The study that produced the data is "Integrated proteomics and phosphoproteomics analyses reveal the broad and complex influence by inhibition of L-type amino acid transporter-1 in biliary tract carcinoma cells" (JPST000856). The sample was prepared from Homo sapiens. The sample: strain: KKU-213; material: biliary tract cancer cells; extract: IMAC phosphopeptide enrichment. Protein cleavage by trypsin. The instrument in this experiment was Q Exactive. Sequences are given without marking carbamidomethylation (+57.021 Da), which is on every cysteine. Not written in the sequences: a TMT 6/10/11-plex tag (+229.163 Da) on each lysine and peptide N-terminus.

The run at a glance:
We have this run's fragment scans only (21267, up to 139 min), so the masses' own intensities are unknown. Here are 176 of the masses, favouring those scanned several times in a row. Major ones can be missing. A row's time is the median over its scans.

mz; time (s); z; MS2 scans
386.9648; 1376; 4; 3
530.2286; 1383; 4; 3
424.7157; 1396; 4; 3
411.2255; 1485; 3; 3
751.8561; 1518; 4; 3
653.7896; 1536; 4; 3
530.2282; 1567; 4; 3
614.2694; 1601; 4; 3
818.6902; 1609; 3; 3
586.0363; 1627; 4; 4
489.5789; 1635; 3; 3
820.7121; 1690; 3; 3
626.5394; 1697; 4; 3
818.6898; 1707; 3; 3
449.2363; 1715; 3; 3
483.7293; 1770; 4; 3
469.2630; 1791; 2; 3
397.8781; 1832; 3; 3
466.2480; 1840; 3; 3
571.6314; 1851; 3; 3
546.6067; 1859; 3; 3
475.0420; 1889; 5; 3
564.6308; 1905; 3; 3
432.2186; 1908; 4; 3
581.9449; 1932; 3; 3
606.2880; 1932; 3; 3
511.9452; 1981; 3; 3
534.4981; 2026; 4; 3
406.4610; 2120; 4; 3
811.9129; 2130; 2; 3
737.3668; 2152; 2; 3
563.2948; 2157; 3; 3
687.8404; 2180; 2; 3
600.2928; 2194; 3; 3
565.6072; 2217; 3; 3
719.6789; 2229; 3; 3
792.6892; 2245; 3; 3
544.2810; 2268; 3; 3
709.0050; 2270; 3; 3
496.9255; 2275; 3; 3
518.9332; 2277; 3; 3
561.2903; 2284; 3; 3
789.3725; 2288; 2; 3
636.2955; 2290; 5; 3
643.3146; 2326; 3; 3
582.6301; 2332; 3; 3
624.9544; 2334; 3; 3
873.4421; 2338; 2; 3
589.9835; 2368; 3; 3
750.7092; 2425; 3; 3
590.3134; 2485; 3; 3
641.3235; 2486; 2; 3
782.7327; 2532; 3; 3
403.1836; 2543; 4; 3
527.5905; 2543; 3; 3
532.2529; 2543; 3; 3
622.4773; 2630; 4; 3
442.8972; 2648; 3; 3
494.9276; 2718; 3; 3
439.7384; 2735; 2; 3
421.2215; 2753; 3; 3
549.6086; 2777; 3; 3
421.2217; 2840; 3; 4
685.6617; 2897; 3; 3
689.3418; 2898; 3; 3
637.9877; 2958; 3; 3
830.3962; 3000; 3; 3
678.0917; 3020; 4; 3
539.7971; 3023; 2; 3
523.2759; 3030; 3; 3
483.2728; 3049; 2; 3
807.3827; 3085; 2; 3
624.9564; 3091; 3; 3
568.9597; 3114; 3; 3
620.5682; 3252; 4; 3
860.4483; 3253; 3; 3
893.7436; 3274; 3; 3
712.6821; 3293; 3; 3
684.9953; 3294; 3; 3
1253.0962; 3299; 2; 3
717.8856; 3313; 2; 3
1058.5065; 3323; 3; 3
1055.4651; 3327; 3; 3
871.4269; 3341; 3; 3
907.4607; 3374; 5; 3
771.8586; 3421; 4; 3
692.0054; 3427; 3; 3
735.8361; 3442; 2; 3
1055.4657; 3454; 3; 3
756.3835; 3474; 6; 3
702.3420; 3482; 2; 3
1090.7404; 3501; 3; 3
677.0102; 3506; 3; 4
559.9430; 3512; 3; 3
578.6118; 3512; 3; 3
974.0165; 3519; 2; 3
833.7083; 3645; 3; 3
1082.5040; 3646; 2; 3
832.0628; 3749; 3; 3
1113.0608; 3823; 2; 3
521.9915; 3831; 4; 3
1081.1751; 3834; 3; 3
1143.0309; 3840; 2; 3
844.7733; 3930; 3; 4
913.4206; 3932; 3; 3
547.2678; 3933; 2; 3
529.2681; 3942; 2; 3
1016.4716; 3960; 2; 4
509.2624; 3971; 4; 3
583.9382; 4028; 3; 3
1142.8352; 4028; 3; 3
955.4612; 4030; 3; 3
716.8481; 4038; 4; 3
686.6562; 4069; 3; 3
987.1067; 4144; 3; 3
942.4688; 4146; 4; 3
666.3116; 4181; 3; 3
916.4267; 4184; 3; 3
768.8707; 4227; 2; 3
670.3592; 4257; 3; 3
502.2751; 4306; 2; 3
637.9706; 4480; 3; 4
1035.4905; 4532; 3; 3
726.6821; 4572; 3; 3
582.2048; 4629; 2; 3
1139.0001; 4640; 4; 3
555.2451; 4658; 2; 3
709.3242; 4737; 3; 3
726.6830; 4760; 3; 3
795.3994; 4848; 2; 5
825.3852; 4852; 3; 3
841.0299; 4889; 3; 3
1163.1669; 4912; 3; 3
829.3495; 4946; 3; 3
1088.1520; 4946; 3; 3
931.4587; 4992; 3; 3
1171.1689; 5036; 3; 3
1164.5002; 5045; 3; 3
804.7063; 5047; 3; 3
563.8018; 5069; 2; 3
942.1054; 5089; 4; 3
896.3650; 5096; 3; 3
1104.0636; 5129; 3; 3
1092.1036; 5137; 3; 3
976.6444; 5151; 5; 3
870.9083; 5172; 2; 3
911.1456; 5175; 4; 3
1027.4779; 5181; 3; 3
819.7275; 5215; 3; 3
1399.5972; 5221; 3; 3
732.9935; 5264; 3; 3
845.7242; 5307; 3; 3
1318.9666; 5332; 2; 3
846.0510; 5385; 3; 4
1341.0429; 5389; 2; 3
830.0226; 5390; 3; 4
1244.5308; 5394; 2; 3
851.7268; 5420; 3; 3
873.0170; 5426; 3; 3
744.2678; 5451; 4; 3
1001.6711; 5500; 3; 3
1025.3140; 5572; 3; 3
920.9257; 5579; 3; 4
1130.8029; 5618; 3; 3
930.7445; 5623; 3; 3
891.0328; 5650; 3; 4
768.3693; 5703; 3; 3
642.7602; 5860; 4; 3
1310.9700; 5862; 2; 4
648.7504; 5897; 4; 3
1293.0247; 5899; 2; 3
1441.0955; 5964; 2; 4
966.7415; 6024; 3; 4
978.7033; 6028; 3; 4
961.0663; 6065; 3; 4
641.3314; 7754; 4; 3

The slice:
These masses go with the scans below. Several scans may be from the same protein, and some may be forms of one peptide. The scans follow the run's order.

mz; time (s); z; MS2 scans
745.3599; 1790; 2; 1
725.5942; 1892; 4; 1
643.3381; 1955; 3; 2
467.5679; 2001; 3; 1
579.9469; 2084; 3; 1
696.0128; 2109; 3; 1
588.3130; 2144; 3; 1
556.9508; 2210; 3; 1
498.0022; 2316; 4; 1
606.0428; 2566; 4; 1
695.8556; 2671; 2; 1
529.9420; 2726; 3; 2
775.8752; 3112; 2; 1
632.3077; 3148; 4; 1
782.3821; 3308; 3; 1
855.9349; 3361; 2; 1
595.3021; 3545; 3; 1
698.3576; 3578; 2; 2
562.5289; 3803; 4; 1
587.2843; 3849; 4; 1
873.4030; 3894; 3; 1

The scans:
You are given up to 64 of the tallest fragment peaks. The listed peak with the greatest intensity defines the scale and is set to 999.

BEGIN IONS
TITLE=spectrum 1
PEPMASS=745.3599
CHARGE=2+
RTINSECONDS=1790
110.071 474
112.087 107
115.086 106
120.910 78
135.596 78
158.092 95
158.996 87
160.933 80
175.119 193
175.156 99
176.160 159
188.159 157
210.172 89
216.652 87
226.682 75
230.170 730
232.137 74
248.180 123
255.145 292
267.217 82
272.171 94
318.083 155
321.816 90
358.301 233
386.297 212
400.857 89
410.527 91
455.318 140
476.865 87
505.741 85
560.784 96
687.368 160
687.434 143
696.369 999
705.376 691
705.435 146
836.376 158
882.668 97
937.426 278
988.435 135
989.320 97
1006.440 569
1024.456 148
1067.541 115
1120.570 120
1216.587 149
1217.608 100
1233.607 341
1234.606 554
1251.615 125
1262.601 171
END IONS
Ion assignments: none made
Best hit: no reliable match

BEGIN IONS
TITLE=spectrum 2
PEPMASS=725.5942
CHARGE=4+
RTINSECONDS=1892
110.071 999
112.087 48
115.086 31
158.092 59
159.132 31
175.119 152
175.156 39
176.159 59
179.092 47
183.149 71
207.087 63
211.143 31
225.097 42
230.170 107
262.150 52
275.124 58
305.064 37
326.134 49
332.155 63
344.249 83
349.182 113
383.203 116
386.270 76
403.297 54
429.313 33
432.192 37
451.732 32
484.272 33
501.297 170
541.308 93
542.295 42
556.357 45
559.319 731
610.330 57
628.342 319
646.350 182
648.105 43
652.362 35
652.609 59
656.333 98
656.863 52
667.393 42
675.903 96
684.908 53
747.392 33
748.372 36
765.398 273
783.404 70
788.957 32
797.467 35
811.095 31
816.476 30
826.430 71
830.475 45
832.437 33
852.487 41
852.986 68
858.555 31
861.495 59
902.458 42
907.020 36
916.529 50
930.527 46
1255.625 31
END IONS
Ion assignments: {"y1 +R": 175.119, "y2 +S": 262.150, "y3 +S": 349.182, "y5 +PI": 559.319, "y7(2+) +HS[+79.9663]": 432.192, "b1 +R": 386.270, "b2 +D": 501.297, "b3 +K": 858.555, "b5(2+) +PR": 556.357, "y1-NH3": 158.092, "y3-NH3": 332.155, "y5-H2O": 541.308, "y5-NH3": 542.295, "y6-H3PO4": 628.342, "y7-H3PO4": 765.398, "y7-H3PO4(2+)": 383.203, "y8-H3PO4": 902.458, "y8-H3PO4(2+)": 451.732, "y12-H3PO4": 1255.625, "b2-NH3": 484.272, "internal PI-CO": 183.149, "internal PI": 211.143, "internal HH": 275.124, "internal HS[+79.9663]": 305.064, "imm(H)": 110.071, "imm(R-NH3)": 112.087, "cleaved tag": 230.170}
Best hit: RDKPRS[+79.9663]TS[+79.9663]PAGQHHS[+79.9663]PISSR
Conf.: low
Next best: RDKPRST[+79.9663]S[+79.9663]PAGQHHS[+79.9663]PISSR - very low; RDKPRS[+79.9663]T[+79.9663]SPAGQHHS[+79.9663]PISSR - very low
The fragments leave the site open.
Protein: Zinc finger CCCH domain-containing protein 13 (ZC3H13, Q5T200)

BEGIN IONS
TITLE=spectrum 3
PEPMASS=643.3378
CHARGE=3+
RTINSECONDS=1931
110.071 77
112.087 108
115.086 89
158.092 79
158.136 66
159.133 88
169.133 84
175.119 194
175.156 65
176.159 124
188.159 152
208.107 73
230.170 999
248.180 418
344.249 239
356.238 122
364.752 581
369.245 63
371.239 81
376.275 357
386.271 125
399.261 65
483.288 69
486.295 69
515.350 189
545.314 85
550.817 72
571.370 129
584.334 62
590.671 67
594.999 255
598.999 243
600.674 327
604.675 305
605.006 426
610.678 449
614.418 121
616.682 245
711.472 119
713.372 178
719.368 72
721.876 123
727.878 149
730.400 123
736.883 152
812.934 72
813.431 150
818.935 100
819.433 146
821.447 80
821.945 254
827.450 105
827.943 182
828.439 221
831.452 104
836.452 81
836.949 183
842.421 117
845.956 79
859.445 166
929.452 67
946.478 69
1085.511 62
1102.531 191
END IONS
Ion assignments: {"y1 +K": 376.275, "y4(2+) +PVR": 364.752, "b1 +R": 386.271, "b4 +NTE": 730.400, "b5 +E": 859.445, "b6 +S": 946.478, "y2-NH3": 515.350, "y3-NH3": 614.418, "y4-NH3": 711.472, "y4-NH3(2+)": 356.238, "y5-H3PO4(2+)": 399.261, "y7-H3PO4(2+)": 486.295, "y8-H3PO4(2+)": 550.817, "b2-NH3": 483.288, "b3-NH3": 584.334, "b4-NH3": 713.372, "b5-NH3": 842.421, "b6-NH3": 929.452, "b8-H3PO4": 1102.531, "b11-H3PO4(2+)": 727.878, "a5": 831.452, "p-H3PO4(3+)": 610.678, "imm(R-NH3)": 112.087, "cleaved tag": 230.170}
Best hit: RNTEESSS[+79.9663]PVRK
Conf.: high
Next best: none in contention
Protein: Zinc finger CCCH domain-containing protein 13 (ZC3H13, Q5T200)

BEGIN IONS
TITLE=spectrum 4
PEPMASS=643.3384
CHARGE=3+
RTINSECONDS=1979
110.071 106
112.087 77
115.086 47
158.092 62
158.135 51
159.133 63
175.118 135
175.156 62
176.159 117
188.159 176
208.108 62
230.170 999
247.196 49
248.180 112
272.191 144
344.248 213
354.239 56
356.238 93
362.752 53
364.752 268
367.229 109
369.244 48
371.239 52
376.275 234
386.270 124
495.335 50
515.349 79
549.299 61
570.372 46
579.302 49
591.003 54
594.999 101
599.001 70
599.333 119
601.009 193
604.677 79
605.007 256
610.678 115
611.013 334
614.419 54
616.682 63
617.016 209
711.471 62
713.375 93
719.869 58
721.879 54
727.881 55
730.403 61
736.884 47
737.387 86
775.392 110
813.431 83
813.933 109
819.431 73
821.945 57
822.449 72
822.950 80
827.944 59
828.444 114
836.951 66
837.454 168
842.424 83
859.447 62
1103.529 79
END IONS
Ion assignments: {"y1 +K": 376.275, "y4(2+) +PVR": 364.752, "b1 +R": 386.270, "b4 +NTE": 730.403, "b5 +E": 859.447, "y2-NH3": 515.349, "y3-NH3": 614.419, "y4-NH3": 711.471, "y4-NH3(2+)": 356.238, "b4-NH3": 713.375, "b5-NH3": 842.424, "b11-H3PO4(2+)": 727.881, "p-H3PO4(3+)": 610.678, "imm(R-NH3)": 112.087, "cleaved tag": 230.170}
Best hit: RNTEESSS[+79.9663]PVRK
Conf.: low
Next best: RNTEES[+79.9663]SSPVRK - very low; RNTEESS[+79.9663]SPVRK - very low
The fragments leave the site open.
Protein: Zinc finger CCCH domain-containing protein 13 (ZC3H13, Q5T200)

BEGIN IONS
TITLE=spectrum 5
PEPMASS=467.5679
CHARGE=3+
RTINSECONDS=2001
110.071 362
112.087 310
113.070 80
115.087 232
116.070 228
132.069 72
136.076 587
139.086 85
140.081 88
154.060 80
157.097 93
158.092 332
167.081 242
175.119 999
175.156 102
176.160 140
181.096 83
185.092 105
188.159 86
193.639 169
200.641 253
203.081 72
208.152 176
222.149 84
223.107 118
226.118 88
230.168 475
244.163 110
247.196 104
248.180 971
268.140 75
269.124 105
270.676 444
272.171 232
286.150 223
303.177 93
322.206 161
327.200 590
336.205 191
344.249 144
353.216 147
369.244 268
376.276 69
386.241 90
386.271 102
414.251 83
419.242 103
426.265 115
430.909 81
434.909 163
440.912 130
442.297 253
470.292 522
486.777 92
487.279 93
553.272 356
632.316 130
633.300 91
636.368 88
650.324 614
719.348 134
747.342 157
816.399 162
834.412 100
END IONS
Ion assignments: {"y1 +R": 175.119, "y2 +Q": 303.177, "y4 +SY": 553.272, "y5 +P": 650.324, "b1 +R": 386.271, "b1(2+)": 193.639, "b2(2+) +T": 244.163, "y1-NH3": 158.092, "y2-NH3": 286.150, "y5-H2O": 632.316, "y5-NH3": 633.300, "y6-H3PO4": 719.348, "y7-H3PO4": 816.399, "b2-NH3": 470.292, "b4-H3PO4(2+)": 327.200, "b6-H3PO4(2+)": 419.242, "p-H3PO4(3+)": 434.909, "internal PS-CO": 157.097, "internal PS-H2O": 167.081, "internal PS": 185.092, "imm(R-NH3)": 112.087, "imm(Y)": 136.076, "cleaved tag": 230.168}
Best hit: RTPS[+79.9663]PSYQR
Conf.: very high
Next best: none in contention
Protein: Zinc finger CCCH domain-containing protein 13 (ZC3H13, Q5T200)

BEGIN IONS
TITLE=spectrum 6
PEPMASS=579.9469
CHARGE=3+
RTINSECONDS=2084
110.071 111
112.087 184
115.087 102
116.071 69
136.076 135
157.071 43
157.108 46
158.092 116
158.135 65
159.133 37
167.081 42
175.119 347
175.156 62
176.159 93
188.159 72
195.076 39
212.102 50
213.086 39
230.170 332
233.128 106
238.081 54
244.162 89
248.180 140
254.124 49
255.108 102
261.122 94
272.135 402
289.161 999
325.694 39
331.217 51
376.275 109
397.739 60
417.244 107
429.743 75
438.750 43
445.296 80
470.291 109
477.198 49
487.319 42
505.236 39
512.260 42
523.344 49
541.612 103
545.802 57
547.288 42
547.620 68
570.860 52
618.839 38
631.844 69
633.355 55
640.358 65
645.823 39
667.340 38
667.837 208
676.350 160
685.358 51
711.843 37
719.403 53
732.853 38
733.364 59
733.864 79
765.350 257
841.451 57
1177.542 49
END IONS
Ion assignments: {"y1 +R": 175.119, "y2 +N": 289.161, "y4 +TD": 505.236, "y6 +PY": 765.350, "b1 +T": 331.217, "b2 +R": 487.319, "b2(2+)": 244.162, "b3(2+) +Y": 325.694, "y1-H2O": 157.108, "y1-NH3": 158.092, "y2-NH3": 272.135, "b2-NH3": 470.291, "b3-NH3": 633.355, "b4-H3PO4": 719.403, "b8-H3PO4(2+)": 618.839, "b9-H3PO4(2+)": 676.350, "b10-H3PO4(2+)": 733.364, "p-H3PO4(3+)": 547.288, "internal PY-CO": 233.128, "internal PY": 261.122, "internal PYTD": 477.198, "imm(R-NH3)": 112.087, "imm(Y)": 136.076, "cleaved tag": 230.170, "p-H3PO4(3+) iso1": 547.620, "b10-H3PO4(2+) iso1": 733.864}
Best hit: TRYS[+79.9663]RPYTDNR
Conf.: very high
Next best: none in contention
Protein: Histone-lysine N-methyltransferase SETD2 (SETD2, Q9BYW2)

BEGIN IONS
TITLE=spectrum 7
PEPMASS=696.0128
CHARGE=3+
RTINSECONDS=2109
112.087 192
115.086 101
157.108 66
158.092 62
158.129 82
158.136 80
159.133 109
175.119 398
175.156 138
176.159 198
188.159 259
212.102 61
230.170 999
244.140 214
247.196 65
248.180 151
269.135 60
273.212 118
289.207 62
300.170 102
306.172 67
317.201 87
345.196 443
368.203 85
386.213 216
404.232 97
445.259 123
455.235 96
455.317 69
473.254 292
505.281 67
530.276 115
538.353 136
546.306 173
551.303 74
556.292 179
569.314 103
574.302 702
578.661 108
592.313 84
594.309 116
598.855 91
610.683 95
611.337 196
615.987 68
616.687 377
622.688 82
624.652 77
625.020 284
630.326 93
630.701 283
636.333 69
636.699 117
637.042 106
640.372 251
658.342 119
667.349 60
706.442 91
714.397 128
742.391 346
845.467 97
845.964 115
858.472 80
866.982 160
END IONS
Ion assignments: {"y1 +R": 175.119, "b1 +D": 345.196, "b2 +Q": 473.254, "b3 +T": 574.302, "b5 +PA": 742.391, "b7(2+) +PK": 598.855, "y1-H2O": 157.108, "y1-NH3": 158.092, "y2-H3PO4": 244.140, "y5-H3PO4": 611.337, "y5-H3PO4(2+)": 306.172, "b3-H2O": 556.292, "b8-H3PO4(2+)": 640.372, "a1": 317.201, "a2": 445.259, "a3": 546.306, "a5": 714.397, "internal PNR": 368.203, "internal PKT[+79.9663]": 636.333, "imm(R-NH3)": 112.087, "cleaved tag": 230.170}
Best hit: DQTPAPKT[+79.9663]PNRS[+79.9663]R
Conf.: very high
Next best: none in contention
Protein: Histone-lysine N-methyltransferase SETD2 (SETD2, Q9BYW2)

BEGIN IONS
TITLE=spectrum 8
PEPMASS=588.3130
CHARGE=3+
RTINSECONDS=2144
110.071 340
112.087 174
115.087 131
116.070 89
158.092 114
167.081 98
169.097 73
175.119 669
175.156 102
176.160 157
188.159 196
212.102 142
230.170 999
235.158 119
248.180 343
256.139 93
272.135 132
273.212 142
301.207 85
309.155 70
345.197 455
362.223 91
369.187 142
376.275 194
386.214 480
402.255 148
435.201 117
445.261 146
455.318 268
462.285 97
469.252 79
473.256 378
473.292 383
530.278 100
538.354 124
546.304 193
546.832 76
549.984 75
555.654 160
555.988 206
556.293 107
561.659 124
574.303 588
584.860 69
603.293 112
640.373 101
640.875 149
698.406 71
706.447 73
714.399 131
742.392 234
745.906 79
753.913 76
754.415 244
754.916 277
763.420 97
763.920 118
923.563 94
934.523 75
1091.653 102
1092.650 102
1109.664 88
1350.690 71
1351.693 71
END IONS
Relative to scan 7, this peptide measures about 323.10 Da lighter. The peaks in common include that scan's b1, b2, b3, b5 and y1.
Ion assignments: {"y1 +R": 175.119, "y3 +PN": 386.214, "b1 +D": 345.197, "b2 +Q": 473.256, "b3 +T": 574.303, "b5 +PA": 742.392, "y1-NH3": 158.092, "y2-NH3": 272.135, "y3-NH3": 369.187, "y4-H3PO4": 469.252, "y6-H3PO4": 923.563, "y6-H3PO4(2+)": 462.285, "y8-H3PO4": 1091.653, "b3-H2O": 556.293, "b8-H3PO4(2+)": 640.373, "a2": 445.261, "a3": 546.304, "a5": 714.399, "p-H3PO4(3+)": 555.654, "imm(R-NH3)": 112.087, "cleaved tag": 230.170, "p-H3PO4(3+) iso1": 555.988, "b8-H3PO4(2+) iso1": 640.875, "y8-H3PO4 iso1": 1092.650}
Best hit: DQTPAPKT[+79.9663]PNR
Conf.: very high
Next best: none in contention
Protein: Histone-lysine N-methyltransferase SETD2 (SETD2, Q9BYW2)

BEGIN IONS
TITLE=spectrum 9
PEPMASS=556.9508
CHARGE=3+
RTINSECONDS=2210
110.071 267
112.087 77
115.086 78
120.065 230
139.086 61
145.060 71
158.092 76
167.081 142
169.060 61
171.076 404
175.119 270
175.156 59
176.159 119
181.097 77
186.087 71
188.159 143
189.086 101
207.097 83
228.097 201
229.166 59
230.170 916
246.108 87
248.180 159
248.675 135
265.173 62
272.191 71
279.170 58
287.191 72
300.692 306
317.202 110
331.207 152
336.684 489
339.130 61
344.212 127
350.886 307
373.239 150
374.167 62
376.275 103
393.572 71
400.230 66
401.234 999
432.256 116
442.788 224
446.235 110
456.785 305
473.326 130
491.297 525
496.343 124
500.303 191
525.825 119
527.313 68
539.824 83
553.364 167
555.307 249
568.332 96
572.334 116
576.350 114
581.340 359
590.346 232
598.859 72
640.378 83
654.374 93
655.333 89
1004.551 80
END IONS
Ion assignments: {"y1 +T": 120.065, "y2 +S": 207.097, "b1 +G": 287.191, "b2 +G": 344.212, "b3 +G": 401.234, "b5 +PG": 555.307, "b6(2+) +K": 456.785, "y2-H2O": 189.086, "y3-H2O": 246.108, "y4-H2O": 374.167, "b7-H3PO4(2+)": 491.297, "b8-H3PO4(2+)": 539.824, "b9-H3PO4(2+)": 590.346, "b10-H3PO4(2+)": 654.374, "a3": 373.239, "a5": 527.313, "cleaved tag": 230.170}
Best hit: GGGPGKS[+79.9663]PTQGST
Conf.: very high
Next best: none in contention
Protein: Mitotic-spindle organizing protein 2A (MZT2A, Q6P582)

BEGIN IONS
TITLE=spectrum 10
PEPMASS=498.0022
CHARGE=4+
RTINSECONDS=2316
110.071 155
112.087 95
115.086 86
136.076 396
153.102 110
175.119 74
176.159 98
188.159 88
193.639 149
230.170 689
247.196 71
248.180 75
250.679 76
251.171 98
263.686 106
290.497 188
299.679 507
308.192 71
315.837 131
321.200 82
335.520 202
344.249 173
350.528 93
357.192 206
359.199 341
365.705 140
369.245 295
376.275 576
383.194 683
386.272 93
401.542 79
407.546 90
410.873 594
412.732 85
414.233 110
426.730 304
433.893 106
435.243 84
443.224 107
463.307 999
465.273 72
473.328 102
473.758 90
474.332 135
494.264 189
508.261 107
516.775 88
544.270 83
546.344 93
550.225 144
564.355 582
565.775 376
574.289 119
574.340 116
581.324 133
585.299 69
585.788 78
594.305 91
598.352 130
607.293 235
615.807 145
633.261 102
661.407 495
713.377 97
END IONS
Ion assignments: {"y1 +K": 376.275, "y2 +S": 463.307, "y3 +T": 564.355, "y4 +P": 661.407, "b1 +R": 386.272, "b1(2+)": 193.639, "b3 +PD": 598.352, "b3(2+)": 299.679, "b4 +D": 713.377, "b4(2+)": 357.192, "b5(2+) +R": 435.243, "b5(3+)": 290.497, "b6(2+) +Y": 516.775, "b7(2+) +D": 574.289, "b7(3+)": 383.194, "y3-H2O": 546.344, "b3-NH3": 581.324, "b5-NH3(2+)": 426.730, "b6-NH3(2+)": 508.261, "b7-NH3(2+)": 565.775, "b8-H3PO4(2+)": 615.807, "internal DDRY": 550.225, "imm(R-NH3)": 112.087, "imm(Y)": 136.076, "cleaved tag": 230.170}
Best hit: RPDDRYDT[+79.9663]PTSK
Conf.: very high
Next best: none in contention
Protein: Histone-lysine N-methyltransferase SETD2 (SETD2, Q9BYW2)

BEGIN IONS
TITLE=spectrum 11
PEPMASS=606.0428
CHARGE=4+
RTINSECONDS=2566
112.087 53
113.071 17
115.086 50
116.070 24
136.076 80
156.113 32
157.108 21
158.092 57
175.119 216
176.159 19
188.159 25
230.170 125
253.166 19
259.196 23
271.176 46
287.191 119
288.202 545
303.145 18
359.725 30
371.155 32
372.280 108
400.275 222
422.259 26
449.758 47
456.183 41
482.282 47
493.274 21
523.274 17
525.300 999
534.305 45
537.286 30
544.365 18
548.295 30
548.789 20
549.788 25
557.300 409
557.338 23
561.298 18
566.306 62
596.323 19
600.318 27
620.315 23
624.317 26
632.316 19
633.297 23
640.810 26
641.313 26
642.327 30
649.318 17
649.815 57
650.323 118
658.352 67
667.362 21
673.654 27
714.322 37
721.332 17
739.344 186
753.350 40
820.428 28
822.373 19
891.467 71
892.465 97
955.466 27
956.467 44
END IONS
Ion assignments: {"y1 +R": 175.119, "y2 +L": 288.202, "y5 +TGD": 561.298, "y6 +P": 658.352, "b1 +G": 287.191, "b3 +YS": 537.286, "b4 +S": 624.317, "b5 +N[+0.9840]": 739.344, "y1-H2O": 157.108, "y1-NH3": 158.092, "y2-NH3": 271.176, "b5-H2O": 721.332, "a1": 259.196, "a2": 422.259, "a4": 596.323, "internal PTGD": 371.155, "imm(R-NH3)": 112.087, "imm(Y)": 136.076, "cleaved tag": 230.170}
Best hit: GYSSN[+0.9840]Y[+79.9663]RRSPERPTGDLR
Conf.: moderate
Next best: GYSSNYRRS[+79.9663]PERPTGDLR as its M+1 isotope - very low
Protein: Zinc finger CCCH domain-containing protein 13 (ZC3H13, Q5T200)

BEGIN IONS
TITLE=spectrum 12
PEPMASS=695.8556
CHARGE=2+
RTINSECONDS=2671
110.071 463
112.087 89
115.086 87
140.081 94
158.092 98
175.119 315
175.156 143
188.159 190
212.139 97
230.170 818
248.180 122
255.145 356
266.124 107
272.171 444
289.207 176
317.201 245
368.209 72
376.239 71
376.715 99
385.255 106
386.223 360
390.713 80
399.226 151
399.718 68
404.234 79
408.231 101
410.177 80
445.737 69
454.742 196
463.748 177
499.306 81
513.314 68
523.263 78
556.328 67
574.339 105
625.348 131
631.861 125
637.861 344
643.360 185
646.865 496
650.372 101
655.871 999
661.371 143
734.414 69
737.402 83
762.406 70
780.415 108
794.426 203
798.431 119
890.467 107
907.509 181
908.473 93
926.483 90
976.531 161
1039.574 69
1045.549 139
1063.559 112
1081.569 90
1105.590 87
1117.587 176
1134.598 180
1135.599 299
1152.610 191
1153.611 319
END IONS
Ion assignments: {"y1 +R": 175.119, "y2 +P": 272.171, "y3 +L": 385.255, "y4 +Q": 513.314, "y5 +H": 650.372, "y6 +S": 737.402, "y7 +G": 794.426, "y8 +L": 907.509, "b1 +S": 317.201, "y1-NH3": 158.092, "y2-NH3": 255.145, "y9-H3PO4": 976.531, "b2-H3PO4": 386.223, "b3-H3PO4": 499.306, "b4-H3PO4": 556.328, "b5-H3PO4": 643.360, "b6-H3PO4": 780.415, "b6-H3PO4(2+)": 390.713, "b7-H3PO4": 908.473, "b7-H3PO4(2+)": 454.742, "a1": 289.207, "p-H3PO4(2+)": 646.865, "internal HQ": 266.124, "internal GSHQ": 410.177, "imm(H)": 110.071, "imm(R-NH3)": 112.087, "cleaved tag": 230.170}
Best hit: SS[+79.9663]LGSHQLPR
Conf.: very high
Next best: none in contention
Protein: BAG family molecular chaperone regulator 3 (BAG3, O95817)

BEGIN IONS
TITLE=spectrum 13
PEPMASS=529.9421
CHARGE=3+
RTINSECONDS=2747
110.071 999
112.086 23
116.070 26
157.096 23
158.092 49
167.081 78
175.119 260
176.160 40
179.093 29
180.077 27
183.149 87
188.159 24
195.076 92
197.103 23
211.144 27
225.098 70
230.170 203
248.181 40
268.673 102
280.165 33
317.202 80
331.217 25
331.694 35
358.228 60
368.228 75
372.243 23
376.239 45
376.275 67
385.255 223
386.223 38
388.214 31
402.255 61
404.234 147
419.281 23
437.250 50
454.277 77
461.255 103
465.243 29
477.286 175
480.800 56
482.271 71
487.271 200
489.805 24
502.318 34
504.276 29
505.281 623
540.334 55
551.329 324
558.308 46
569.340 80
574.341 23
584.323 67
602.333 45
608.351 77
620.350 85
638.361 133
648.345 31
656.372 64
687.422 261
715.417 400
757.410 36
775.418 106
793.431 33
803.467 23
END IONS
Ion assignments: {"y1 +R": 175.119, "y3 +PI": 385.255, "y5 +PS": 569.340, "b1 +S": 317.202, "b2 +S": 404.234, "b3 +T": 505.281, "b4 +P": 602.333, "b5 +L": 715.417, "y1-NH3": 158.092, "y3-NH3": 368.228, "y4-H2O": 454.277, "y5-H2O": 551.329, "y6-H3PO4": 638.361, "y7-H3PO4": 775.418, "y7-H3PO4(2+)": 388.214, "b2-H2O": 386.223, "b3-H2O": 487.271, "b4-H2O": 584.323, "b7-H3PO4(2+)": 461.255, "a2": 376.239, "a3": 477.286, "a4": 574.341, "a5": 687.422, "internal PL-CO": 183.149, "internal PL": 211.144, "imm(H)": 110.071, "imm(R-NH3)": 112.086, "cleaved tag": 230.170}
Best hit: SSTPLHS[+79.9663]PSPIR
Conf.: moderate
Next best: SSTPLHSPS[+79.9663]PIR - very low
The fragments leave the site open.
Protein: BAG family molecular chaperone regulator 3 (BAG3, O95817)

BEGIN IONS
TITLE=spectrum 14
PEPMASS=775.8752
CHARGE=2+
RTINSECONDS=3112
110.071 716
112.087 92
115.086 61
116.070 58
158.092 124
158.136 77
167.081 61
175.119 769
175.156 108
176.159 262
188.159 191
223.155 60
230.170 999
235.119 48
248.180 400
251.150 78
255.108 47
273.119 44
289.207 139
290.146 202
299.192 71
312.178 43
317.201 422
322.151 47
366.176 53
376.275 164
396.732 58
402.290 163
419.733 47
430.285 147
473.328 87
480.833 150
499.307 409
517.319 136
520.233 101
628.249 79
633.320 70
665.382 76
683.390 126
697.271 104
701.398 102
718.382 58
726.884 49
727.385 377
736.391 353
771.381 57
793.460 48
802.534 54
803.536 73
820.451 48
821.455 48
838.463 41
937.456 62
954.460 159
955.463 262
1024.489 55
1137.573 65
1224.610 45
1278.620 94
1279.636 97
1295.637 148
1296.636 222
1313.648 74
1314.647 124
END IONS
Ion assignments: {"y1 +R": 175.119, "y2 +D": 290.146, "y4 +TE": 520.233, "y5 +L": 633.320, "y8 +PSH": 954.460, "b1 +S": 317.201, "b2 +L": 430.285, "y1-NH3": 158.092, "y2-NH3": 273.119, "b3-H3PO4": 499.307, "b5-H3PO4": 683.390, "b6-H3PO4": 820.451, "a1": 289.207, "a2": 402.290, "p-H3PO4(2+)": 726.884, "internal PSH": 322.151, "imm(H)": 110.071, "imm(R-NH3)": 112.087, "cleaved tag": 230.170, "b6-H3PO4 iso1": 821.455}
Best hit: SLS[+79.9663]PSHLTEDR
Conf.: moderate
Next best: SLSPS[+79.9663]HLTEDR - very low; SLSPSHLT[+79.9663]EDR - very low
The fragments leave the site open.
Protein: Zinc finger CCCH domain-containing protein 13 (ZC3H13, Q5T200)

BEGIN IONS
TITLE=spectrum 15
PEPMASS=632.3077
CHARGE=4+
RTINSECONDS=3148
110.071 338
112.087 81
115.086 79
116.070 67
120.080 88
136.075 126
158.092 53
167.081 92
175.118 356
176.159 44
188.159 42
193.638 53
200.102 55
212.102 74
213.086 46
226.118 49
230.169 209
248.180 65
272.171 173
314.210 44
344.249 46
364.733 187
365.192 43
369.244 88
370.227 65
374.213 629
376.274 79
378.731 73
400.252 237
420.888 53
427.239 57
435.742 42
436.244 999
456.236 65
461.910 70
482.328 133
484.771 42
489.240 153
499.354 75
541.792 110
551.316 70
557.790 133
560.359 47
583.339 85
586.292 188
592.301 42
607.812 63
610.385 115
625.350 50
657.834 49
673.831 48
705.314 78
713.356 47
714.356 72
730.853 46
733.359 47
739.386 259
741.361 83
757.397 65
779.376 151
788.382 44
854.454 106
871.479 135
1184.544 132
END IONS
Ion assignments: {"y1 +R": 175.118, "y3 +AQ": 374.213, "y4 +N[+0.9840]": 489.240, "y5 +P": 586.292, "y6 +F": 733.359, "y9(2+) +PQR": 557.790, "b1(2+) +R": 193.638, "b2 +L": 499.354, "b3(2+) +Q": 314.210, "b4(2+) +E": 378.731, "b5 +D": 871.479, "b5(2+)": 436.244, "b6(2+) +P": 484.771, "b7(2+) +N": 541.792, "y1-NH3": 158.092, "y10-H3PO4(2+)": 592.301, "y11-H3PO4(2+)": 673.831, "y12-H3PO4(2+)": 730.853, "y13-H3PO4(2+)": 779.376, "b2-NH3": 482.328, "b3-NH3": 610.385, "b5-NH3": 854.454, "b5-H2O(2+)": 427.239, "b9-H3PO4(2+)": 657.834, "p-H3PO4(4+)": 607.812, "internal AQ": 200.102, "internal PN": 212.102, "internal DP": 213.086, "internal PQ": 226.118, "internal PQRFPN[+0.9840]": 741.361, "imm(R-NH3)": 112.087, "imm(F)": 120.080, "imm(Y)": 136.075, "cleaved tag": 230.169}
Best hit: RLQEDPNYS[+79.9663]PQRFPN[+0.9840]AQR
Conf.: high
Next best: none in contention
Protein: Large proline-rich protein BAG6 (BAG6, P46379)

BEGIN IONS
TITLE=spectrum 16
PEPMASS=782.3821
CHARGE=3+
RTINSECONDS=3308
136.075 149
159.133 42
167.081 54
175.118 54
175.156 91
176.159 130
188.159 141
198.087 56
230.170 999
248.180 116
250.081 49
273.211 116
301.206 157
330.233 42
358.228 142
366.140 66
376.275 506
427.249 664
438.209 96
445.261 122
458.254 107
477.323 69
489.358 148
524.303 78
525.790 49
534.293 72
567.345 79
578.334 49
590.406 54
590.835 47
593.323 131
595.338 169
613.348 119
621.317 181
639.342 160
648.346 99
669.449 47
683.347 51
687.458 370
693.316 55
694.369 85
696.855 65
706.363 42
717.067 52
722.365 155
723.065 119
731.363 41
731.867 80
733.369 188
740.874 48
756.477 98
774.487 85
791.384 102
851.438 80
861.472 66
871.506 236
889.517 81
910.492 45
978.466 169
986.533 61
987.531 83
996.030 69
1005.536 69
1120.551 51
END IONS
Ion assignments: {"y1 +K": 376.275, "y2 +L": 489.358, "y3 +T": 590.406, "y4 +P": 687.458, "y5 +S": 774.487, "y6 +D": 889.517, "y6(2+)": 445.261, "b1 +A": 301.206, "b2 +G": 358.228, "b5 +S[+79.9663]PA": 693.316, "y4-H2O": 669.449, "y5-H2O": 756.477, "y6-H2O": 871.506, "y7-NH3": 986.533, "y14-H3PO4(2+)": 861.472, "b3-H3PO4": 427.249, "b4-H3PO4": 524.303, "b5-H3PO4": 595.338, "a1": 273.211, "a2": 330.233, "cleaved tag": 230.170, "y7-NH3 iso1": 987.531}
Best hit: AGS[+79.9663]PAPS[+79.9663]N[+0.9840]RLNDSPTLK as its M+1 isotope
Conf.: low
Next best: AGS[+79.9663]PAPS[+79.9663]NRLN[+0.9840]DSPTLK as its M+1 isotope - very low; AGS[+79.9663]PAPS[+79.9663]NRLNDSPTLK as its M+2 isotope - very low
Either deamidation, or the instrument picked a heavier isotope.
Protein: Histone-lysine N-methyltransferase SETD2 (SETD2, Q9BYW2)

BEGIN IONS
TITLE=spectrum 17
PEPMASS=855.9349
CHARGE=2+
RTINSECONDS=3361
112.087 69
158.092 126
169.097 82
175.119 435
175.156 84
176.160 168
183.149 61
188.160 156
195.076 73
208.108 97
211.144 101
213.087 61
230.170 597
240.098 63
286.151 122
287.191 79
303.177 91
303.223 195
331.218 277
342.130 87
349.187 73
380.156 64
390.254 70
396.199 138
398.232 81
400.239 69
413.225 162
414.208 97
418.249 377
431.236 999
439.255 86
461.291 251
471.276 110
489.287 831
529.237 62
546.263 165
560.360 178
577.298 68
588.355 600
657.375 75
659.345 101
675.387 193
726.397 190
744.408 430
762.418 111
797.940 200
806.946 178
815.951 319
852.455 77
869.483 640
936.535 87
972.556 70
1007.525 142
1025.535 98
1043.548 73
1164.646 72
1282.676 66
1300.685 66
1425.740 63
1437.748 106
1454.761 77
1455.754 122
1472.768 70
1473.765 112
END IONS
Ion assignments: {"y1 +R": 175.119, "y2 +Q": 303.177, "y3 +Q": 431.236, "y4 +D": 546.263, "y5 +L": 659.345, "y7 +PL": 869.483, "b1 +T": 331.218, "b2 +S": 418.249, "b3 +A": 489.287, "b4 +V": 588.355, "b5 +S": 675.387, "y1-NH3": 158.092, "y2-NH3": 286.151, "y3-H2O": 413.225, "y3-NH3": 414.208, "y4-NH3": 529.237, "y7-NH3": 852.455, "y9-H3PO4": 1025.535, "y12-H3PO4": 1282.676, "b2-H2O": 400.239, "b3-H2O": 471.276, "b5-H2O": 657.375, "b6-H3PO4": 744.408, "a1": 303.223, "a2": 390.254, "a3": 461.291, "a4": 560.360, "p-H3PO4(2+)": 806.946, "internal PL-CO": 183.149, "internal PL": 211.144, "internal PLLD": 439.255, "imm(R-NH3)": 112.087, "cleaved tag": 230.170}
Best hit: TSAVSS[+79.9663]PLLDQQR
Conf.: very high
Next best: none in contention
Protein: Zinc finger CCCH domain-containing protein 13 (ZC3H13, Q5T200)

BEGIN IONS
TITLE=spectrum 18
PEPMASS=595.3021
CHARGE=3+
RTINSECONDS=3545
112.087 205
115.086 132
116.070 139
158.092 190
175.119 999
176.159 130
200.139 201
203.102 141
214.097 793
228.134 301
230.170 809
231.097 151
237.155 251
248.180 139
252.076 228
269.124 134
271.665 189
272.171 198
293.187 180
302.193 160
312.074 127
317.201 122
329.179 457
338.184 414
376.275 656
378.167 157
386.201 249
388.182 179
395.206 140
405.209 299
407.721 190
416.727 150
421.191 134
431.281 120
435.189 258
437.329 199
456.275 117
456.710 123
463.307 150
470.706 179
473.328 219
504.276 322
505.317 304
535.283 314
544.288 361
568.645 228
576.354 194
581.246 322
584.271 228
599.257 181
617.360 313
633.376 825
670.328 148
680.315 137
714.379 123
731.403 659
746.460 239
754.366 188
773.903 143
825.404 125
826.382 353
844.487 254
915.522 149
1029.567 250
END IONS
Ion assignments: {"y1 +R": 175.119, "y3 +TE": 405.209, "y4 +V": 504.276, "y5 +L": 617.360, "y6 +N": 731.403, "y7 +L": 844.487, "y8 +A": 915.522, "y9 +N": 1029.567, "b1 +S": 317.201, "b2(2+) +R": 237.155, "b4(2+) +S[+79.9663]D": 378.167, "b5(2+) +N": 435.189, "b6(2+) +A": 470.706, "b8(2+) +LN": 584.271, "y1-NH3": 158.092, "y3-NH3": 388.182, "y6-NH3": 714.379, "b2-NH3": 456.275, "b3-H3PO4(2+)": 271.665, "b4-H3PO4(2+)": 329.179, "b5-H3PO4(2+)": 386.201, "b8-H3PO4(2+)": 535.283, "imm(R-NH3)": 112.087, "cleaved tag": 230.170}
Best hit: SRS[+79.9663]DNALNLVTER
Conf.: very high
Next best: none in contention
Protein: Prickle-like protein 1 (PRICKLE1, Q96MT3)

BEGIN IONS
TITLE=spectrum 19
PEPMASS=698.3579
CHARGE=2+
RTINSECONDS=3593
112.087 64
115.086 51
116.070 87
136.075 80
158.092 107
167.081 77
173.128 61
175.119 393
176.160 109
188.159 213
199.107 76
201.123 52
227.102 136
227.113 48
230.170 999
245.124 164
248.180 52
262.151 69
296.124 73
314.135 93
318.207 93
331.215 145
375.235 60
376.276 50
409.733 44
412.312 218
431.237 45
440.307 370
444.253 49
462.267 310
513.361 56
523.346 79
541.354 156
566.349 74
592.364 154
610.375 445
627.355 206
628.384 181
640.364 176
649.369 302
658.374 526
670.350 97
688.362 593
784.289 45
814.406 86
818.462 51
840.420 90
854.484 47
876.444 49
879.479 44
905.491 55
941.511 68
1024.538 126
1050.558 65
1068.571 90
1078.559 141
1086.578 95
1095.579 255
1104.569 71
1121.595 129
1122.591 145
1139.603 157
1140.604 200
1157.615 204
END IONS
Ion assignments: {"y1 +R": 175.119, "y2 +S": 262.151, "y3 +L": 375.235, "y4 +S": 462.267, "y6 +PE": 688.362, "b2 +PL": 440.307, "b3 +T": 541.354, "y1-NH3": 158.092, "y2-NH3": 245.124, "y4-H2O": 444.253, "y6-H2O": 670.350, "b3-H2O": 523.346, "b4-H3PO4": 610.375, "a2": 412.312, "a3": 513.361, "p-H3PO4(2+)": 649.369, "internal PES-H2O": 296.124, "internal PES": 314.135, "imm(R-NH3)": 112.087, "cleaved tag": 230.170}
Best hit: PLTS[+79.9663]PESLSR
Conf.: high
Next best: PLTSPES[+79.9663]LSR - very low
The fragments leave the site open.
Protein: Large proline-rich protein BAG6 (BAG6, P46379)

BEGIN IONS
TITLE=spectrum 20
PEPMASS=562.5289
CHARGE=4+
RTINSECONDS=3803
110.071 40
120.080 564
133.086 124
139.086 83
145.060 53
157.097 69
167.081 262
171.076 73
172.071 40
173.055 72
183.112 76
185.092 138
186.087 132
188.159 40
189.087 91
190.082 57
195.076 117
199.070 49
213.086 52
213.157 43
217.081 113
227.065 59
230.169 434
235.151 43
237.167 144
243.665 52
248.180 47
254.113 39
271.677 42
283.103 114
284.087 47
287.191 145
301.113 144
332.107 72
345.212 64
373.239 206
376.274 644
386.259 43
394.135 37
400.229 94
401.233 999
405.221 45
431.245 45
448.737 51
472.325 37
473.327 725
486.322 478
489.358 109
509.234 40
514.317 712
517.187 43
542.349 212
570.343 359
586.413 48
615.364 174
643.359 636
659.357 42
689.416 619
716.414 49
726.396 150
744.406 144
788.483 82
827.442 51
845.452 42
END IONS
Ion assignments: {"y1 +K": 376.274, "y2 +P": 473.327, "y2(2+)": 237.167, "b1 +G": 287.191, "b2 +N": 401.233, "b3 +I": 514.317, "b4 +E": 643.359, "b5 +T": 744.406, "b6 +T": 845.452, "y3-H3PO4": 542.349, "y3-H3PO4(2+)": 271.677, "y4-H3PO4": 689.416, "y4-H3PO4(2+)": 345.212, "y5-H3PO4": 788.483, "b5-H2O": 726.396, "b6-H2O": 827.442, "a2": 373.239, "a3": 486.322, "a4": 615.364, "a5": 716.414, "internal DG-CO": 145.060, "internal TS-H2O": 171.076, "internal DG": 173.055, "internal GQ": 186.087, "internal TS": 189.087, "internal SE-H2O": 199.070, "internal SE": 217.081, "internal DGQ": 301.113, "internal SED": 332.107, "imm(F)": 120.080, "cleaved tag": 230.169}
Best hit: GNIETTSEDGQVFS[+79.9663]PK
Conf.: very high
Next best: none in contention
Protein: Zinc finger CCCH domain-containing protein 13 (ZC3H13, Q5T200)

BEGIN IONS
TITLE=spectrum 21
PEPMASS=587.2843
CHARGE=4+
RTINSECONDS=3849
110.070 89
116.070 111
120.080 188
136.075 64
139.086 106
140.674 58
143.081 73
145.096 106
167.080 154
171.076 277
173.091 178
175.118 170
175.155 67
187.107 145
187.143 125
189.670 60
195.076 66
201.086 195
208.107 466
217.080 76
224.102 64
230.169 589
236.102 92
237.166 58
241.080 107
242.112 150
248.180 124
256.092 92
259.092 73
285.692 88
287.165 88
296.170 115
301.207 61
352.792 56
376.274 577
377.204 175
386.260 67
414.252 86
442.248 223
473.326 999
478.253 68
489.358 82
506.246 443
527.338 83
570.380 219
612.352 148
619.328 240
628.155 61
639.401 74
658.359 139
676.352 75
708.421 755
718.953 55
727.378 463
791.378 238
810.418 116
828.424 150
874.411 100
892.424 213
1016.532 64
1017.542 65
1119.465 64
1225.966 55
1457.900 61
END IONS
Ion assignments: {"y1 +K": 376.274, "y2 +P": 473.326, "y2(2+)": 237.166, "y3 +P": 570.380, "y3(2+)": 285.692, "b1 +M[+15.9949]": 377.204, "b2 +E": 506.246, "b3 +I": 619.328, "b4 +G": 676.352, "b5 +D": 791.378, "b6 +T": 892.424, "y4-H3PO4": 639.401, "b2-CH4SO": 442.248, "b4-CH4SO": 612.352, "b5-CH4SO": 727.378, "b6-CH4SO": 828.424, "b6-H2O": 874.411, "a2": 478.253, "cleaved tag": 230.169}
Best hit: M[+15.9949]EIGDTLSTAEESS[+79.9663]PPK
Conf.: moderate
Next best: M[+15.9949]EIGDTLSTAEES[+79.9663]SPPK - very low; M[+15.9949]EIGDTLS[+79.9663]TAEESSPPK - very low
The fragments leave the site open.
Protein: Histone-lysine N-methyltransferase SETD2 (SETD2, Q9BYW2)

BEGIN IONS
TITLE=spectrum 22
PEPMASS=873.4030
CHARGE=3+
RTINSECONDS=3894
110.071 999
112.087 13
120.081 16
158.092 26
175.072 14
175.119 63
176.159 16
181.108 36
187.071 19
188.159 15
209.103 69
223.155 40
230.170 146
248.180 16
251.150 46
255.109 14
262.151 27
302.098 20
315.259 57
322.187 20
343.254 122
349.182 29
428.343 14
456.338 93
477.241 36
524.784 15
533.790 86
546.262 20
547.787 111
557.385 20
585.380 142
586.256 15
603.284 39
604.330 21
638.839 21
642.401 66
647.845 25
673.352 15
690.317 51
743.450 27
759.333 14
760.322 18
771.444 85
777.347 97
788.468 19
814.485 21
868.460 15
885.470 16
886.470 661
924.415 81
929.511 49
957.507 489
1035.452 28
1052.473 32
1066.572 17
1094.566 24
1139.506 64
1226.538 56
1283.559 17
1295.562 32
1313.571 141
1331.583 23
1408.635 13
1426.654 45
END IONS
Ion assignments: {"y1 +R": 175.119, "y2 +S": 262.151, "y3 +S": 349.182, "y4 +Q": 477.241, "b1 +L": 343.254, "b2 +L": 456.338, "b3 +E": 585.380, "b4 +G": 642.401, "b5 +E": 771.444, "b6 +D": 886.470, "b7 +A": 957.507, "b8 +H": 1094.566, "b8(2+)": 547.787, "b9(2+) +L": 604.330, "b10(2+) +S": 647.845, "y1-NH3": 158.092, "y5-H3PO4": 546.262, "y6-H3PO4": 603.284, "y7-H3PO4": 690.317, "y8-H3PO4": 777.347, "y9-H3PO4": 924.415, "y10-H3PO4": 1052.473, "y11-H3PO4": 1139.506, "y12-H3PO4": 1226.538, "y13-H3PO4": 1313.571, "y14-H3PO4": 1426.654, "b6-H2O": 868.460, "b10-H2O(2+)": 638.839, "a1": 315.259, "a2": 428.343, "a3": 557.385, "a5": 743.450, "a7": 929.511, "a8": 1066.572, "internal SS": 175.072, "internal AH-CO": 181.108, "internal EG": 187.071, "internal AH": 209.103, "internal HL-CO": 223.155, "internal HL": 251.150, "internal GED": 302.098, "internal AHL": 322.187, "imm(H)": 110.071, "imm(R-NH3)": 112.087, "imm(F)": 120.081, "cleaved tag": 230.170}
Best hit: LLEGEDAHLSSSQFSSGS[+79.9663]QSSR
Conf.: high
Next best: LLEGEDAHLSSSQFSS[+79.9663]GSQSSR - very low
The fragments leave the site open.
Protein: Keratin, type I cytoskeletal 14 (KRT14, P02533) (or a close relative), a common contaminant

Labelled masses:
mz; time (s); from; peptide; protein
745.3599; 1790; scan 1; unknown; -
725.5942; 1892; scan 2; RDKPRS[+79.9663]TS[+79.9663]PAGQHHS[+79.9663]PISSR (site uncertain); ZC3H13
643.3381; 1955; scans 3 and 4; RNTEESSS[+79.9663]PVRK; ZC3H13
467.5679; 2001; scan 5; RTPS[+79.9663]PSYQR; ZC3H13
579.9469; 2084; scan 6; TRYS[+79.9663]RPYTDNR; SETD2
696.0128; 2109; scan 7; DQTPAPKT[+79.9663]PNRS[+79.9663]R; SETD2
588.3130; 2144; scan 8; DQTPAPKT[+79.9663]PNR; SETD2
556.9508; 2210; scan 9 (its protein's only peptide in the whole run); GGGPGKS[+79.9663]PTQGST; MZT2A (rests on one peptide)
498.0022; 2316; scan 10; RPDDRYDT[+79.9663]PTSK; SETD2
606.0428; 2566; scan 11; GYSSN[+0.9840]Y[+79.9663]RRSPERPTGDLR (modification uncertain); ZC3H13
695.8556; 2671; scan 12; SS[+79.9663]LGSHQLPR; BAG3
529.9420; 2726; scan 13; SSTPLHS[+79.9663]PSPIR (site uncertain); BAG3
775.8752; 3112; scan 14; SLS[+79.9663]PSHLTEDR (site uncertain); ZC3H13
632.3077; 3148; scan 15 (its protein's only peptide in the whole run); RLQEDPNYS[+79.9663]PQRFPN[+0.9840]AQR; BAG6 (rests on one peptide)
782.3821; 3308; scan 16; AGS[+79.9663]PAPS[+79.9663]N[+0.9840]RLNDSPTLK as its M+1 isotope (uncertain); SETD2
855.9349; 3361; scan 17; TSAVSS[+79.9663]PLLDQQR; ZC3H13
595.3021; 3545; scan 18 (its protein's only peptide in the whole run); SRS[+79.9663]DNALNLVTER; PRICKLE1 (rests on one peptide)
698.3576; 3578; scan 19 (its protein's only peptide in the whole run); PLTS[+79.9663]PESLSR (site uncertain); BAG6 (rests on one peptide)
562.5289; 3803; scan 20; GNIETTSEDGQVFS[+79.9663]PK; ZC3H13
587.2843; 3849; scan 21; M[+15.9949]EIGDTLSTAEESS[+79.9663]PPK (site uncertain); SETD2
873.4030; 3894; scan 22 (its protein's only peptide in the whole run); LLEGEDAHLSSSQFSSGS[+79.9663]QSSR (site uncertain); KRT14 (or a close relative), a contaminant (rests on one peptide)

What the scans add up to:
- Scans 2, 3, 4, 5, 11, 14, 17 and 20: 7 peptides of Zinc finger CCCH domain-containing protein 13 (ZC3H13, Q5T200). These scans cover residues 69-86, 103-114, 237-249, 311-330, 353-361, 875-885 and 980-995 of its 1668 residues.
- Scans 6, 7, 8, 10, 16 and 21: 6 peptides of Histone-lysine N-methyltransferase SETD2 (SETD2, Q9BYW2). These scans cover residues 118-134, 444-454, 612-628, 2049-2061 and 2094-2105 of its 2564 residues.
- Scans 12 and 13: 2 peptides of BAG family molecular chaperone regulator 3 (BAG3, O95817). These scans cover residues 194-203 and 283-294 of its 575 residues.
- Scans 15 and 19: 2 peptides of Large proline-rich protein BAG6 (BAG6, P46379). These scans cover residues 1078-1087 and 1109-1126 of its 1132 residues.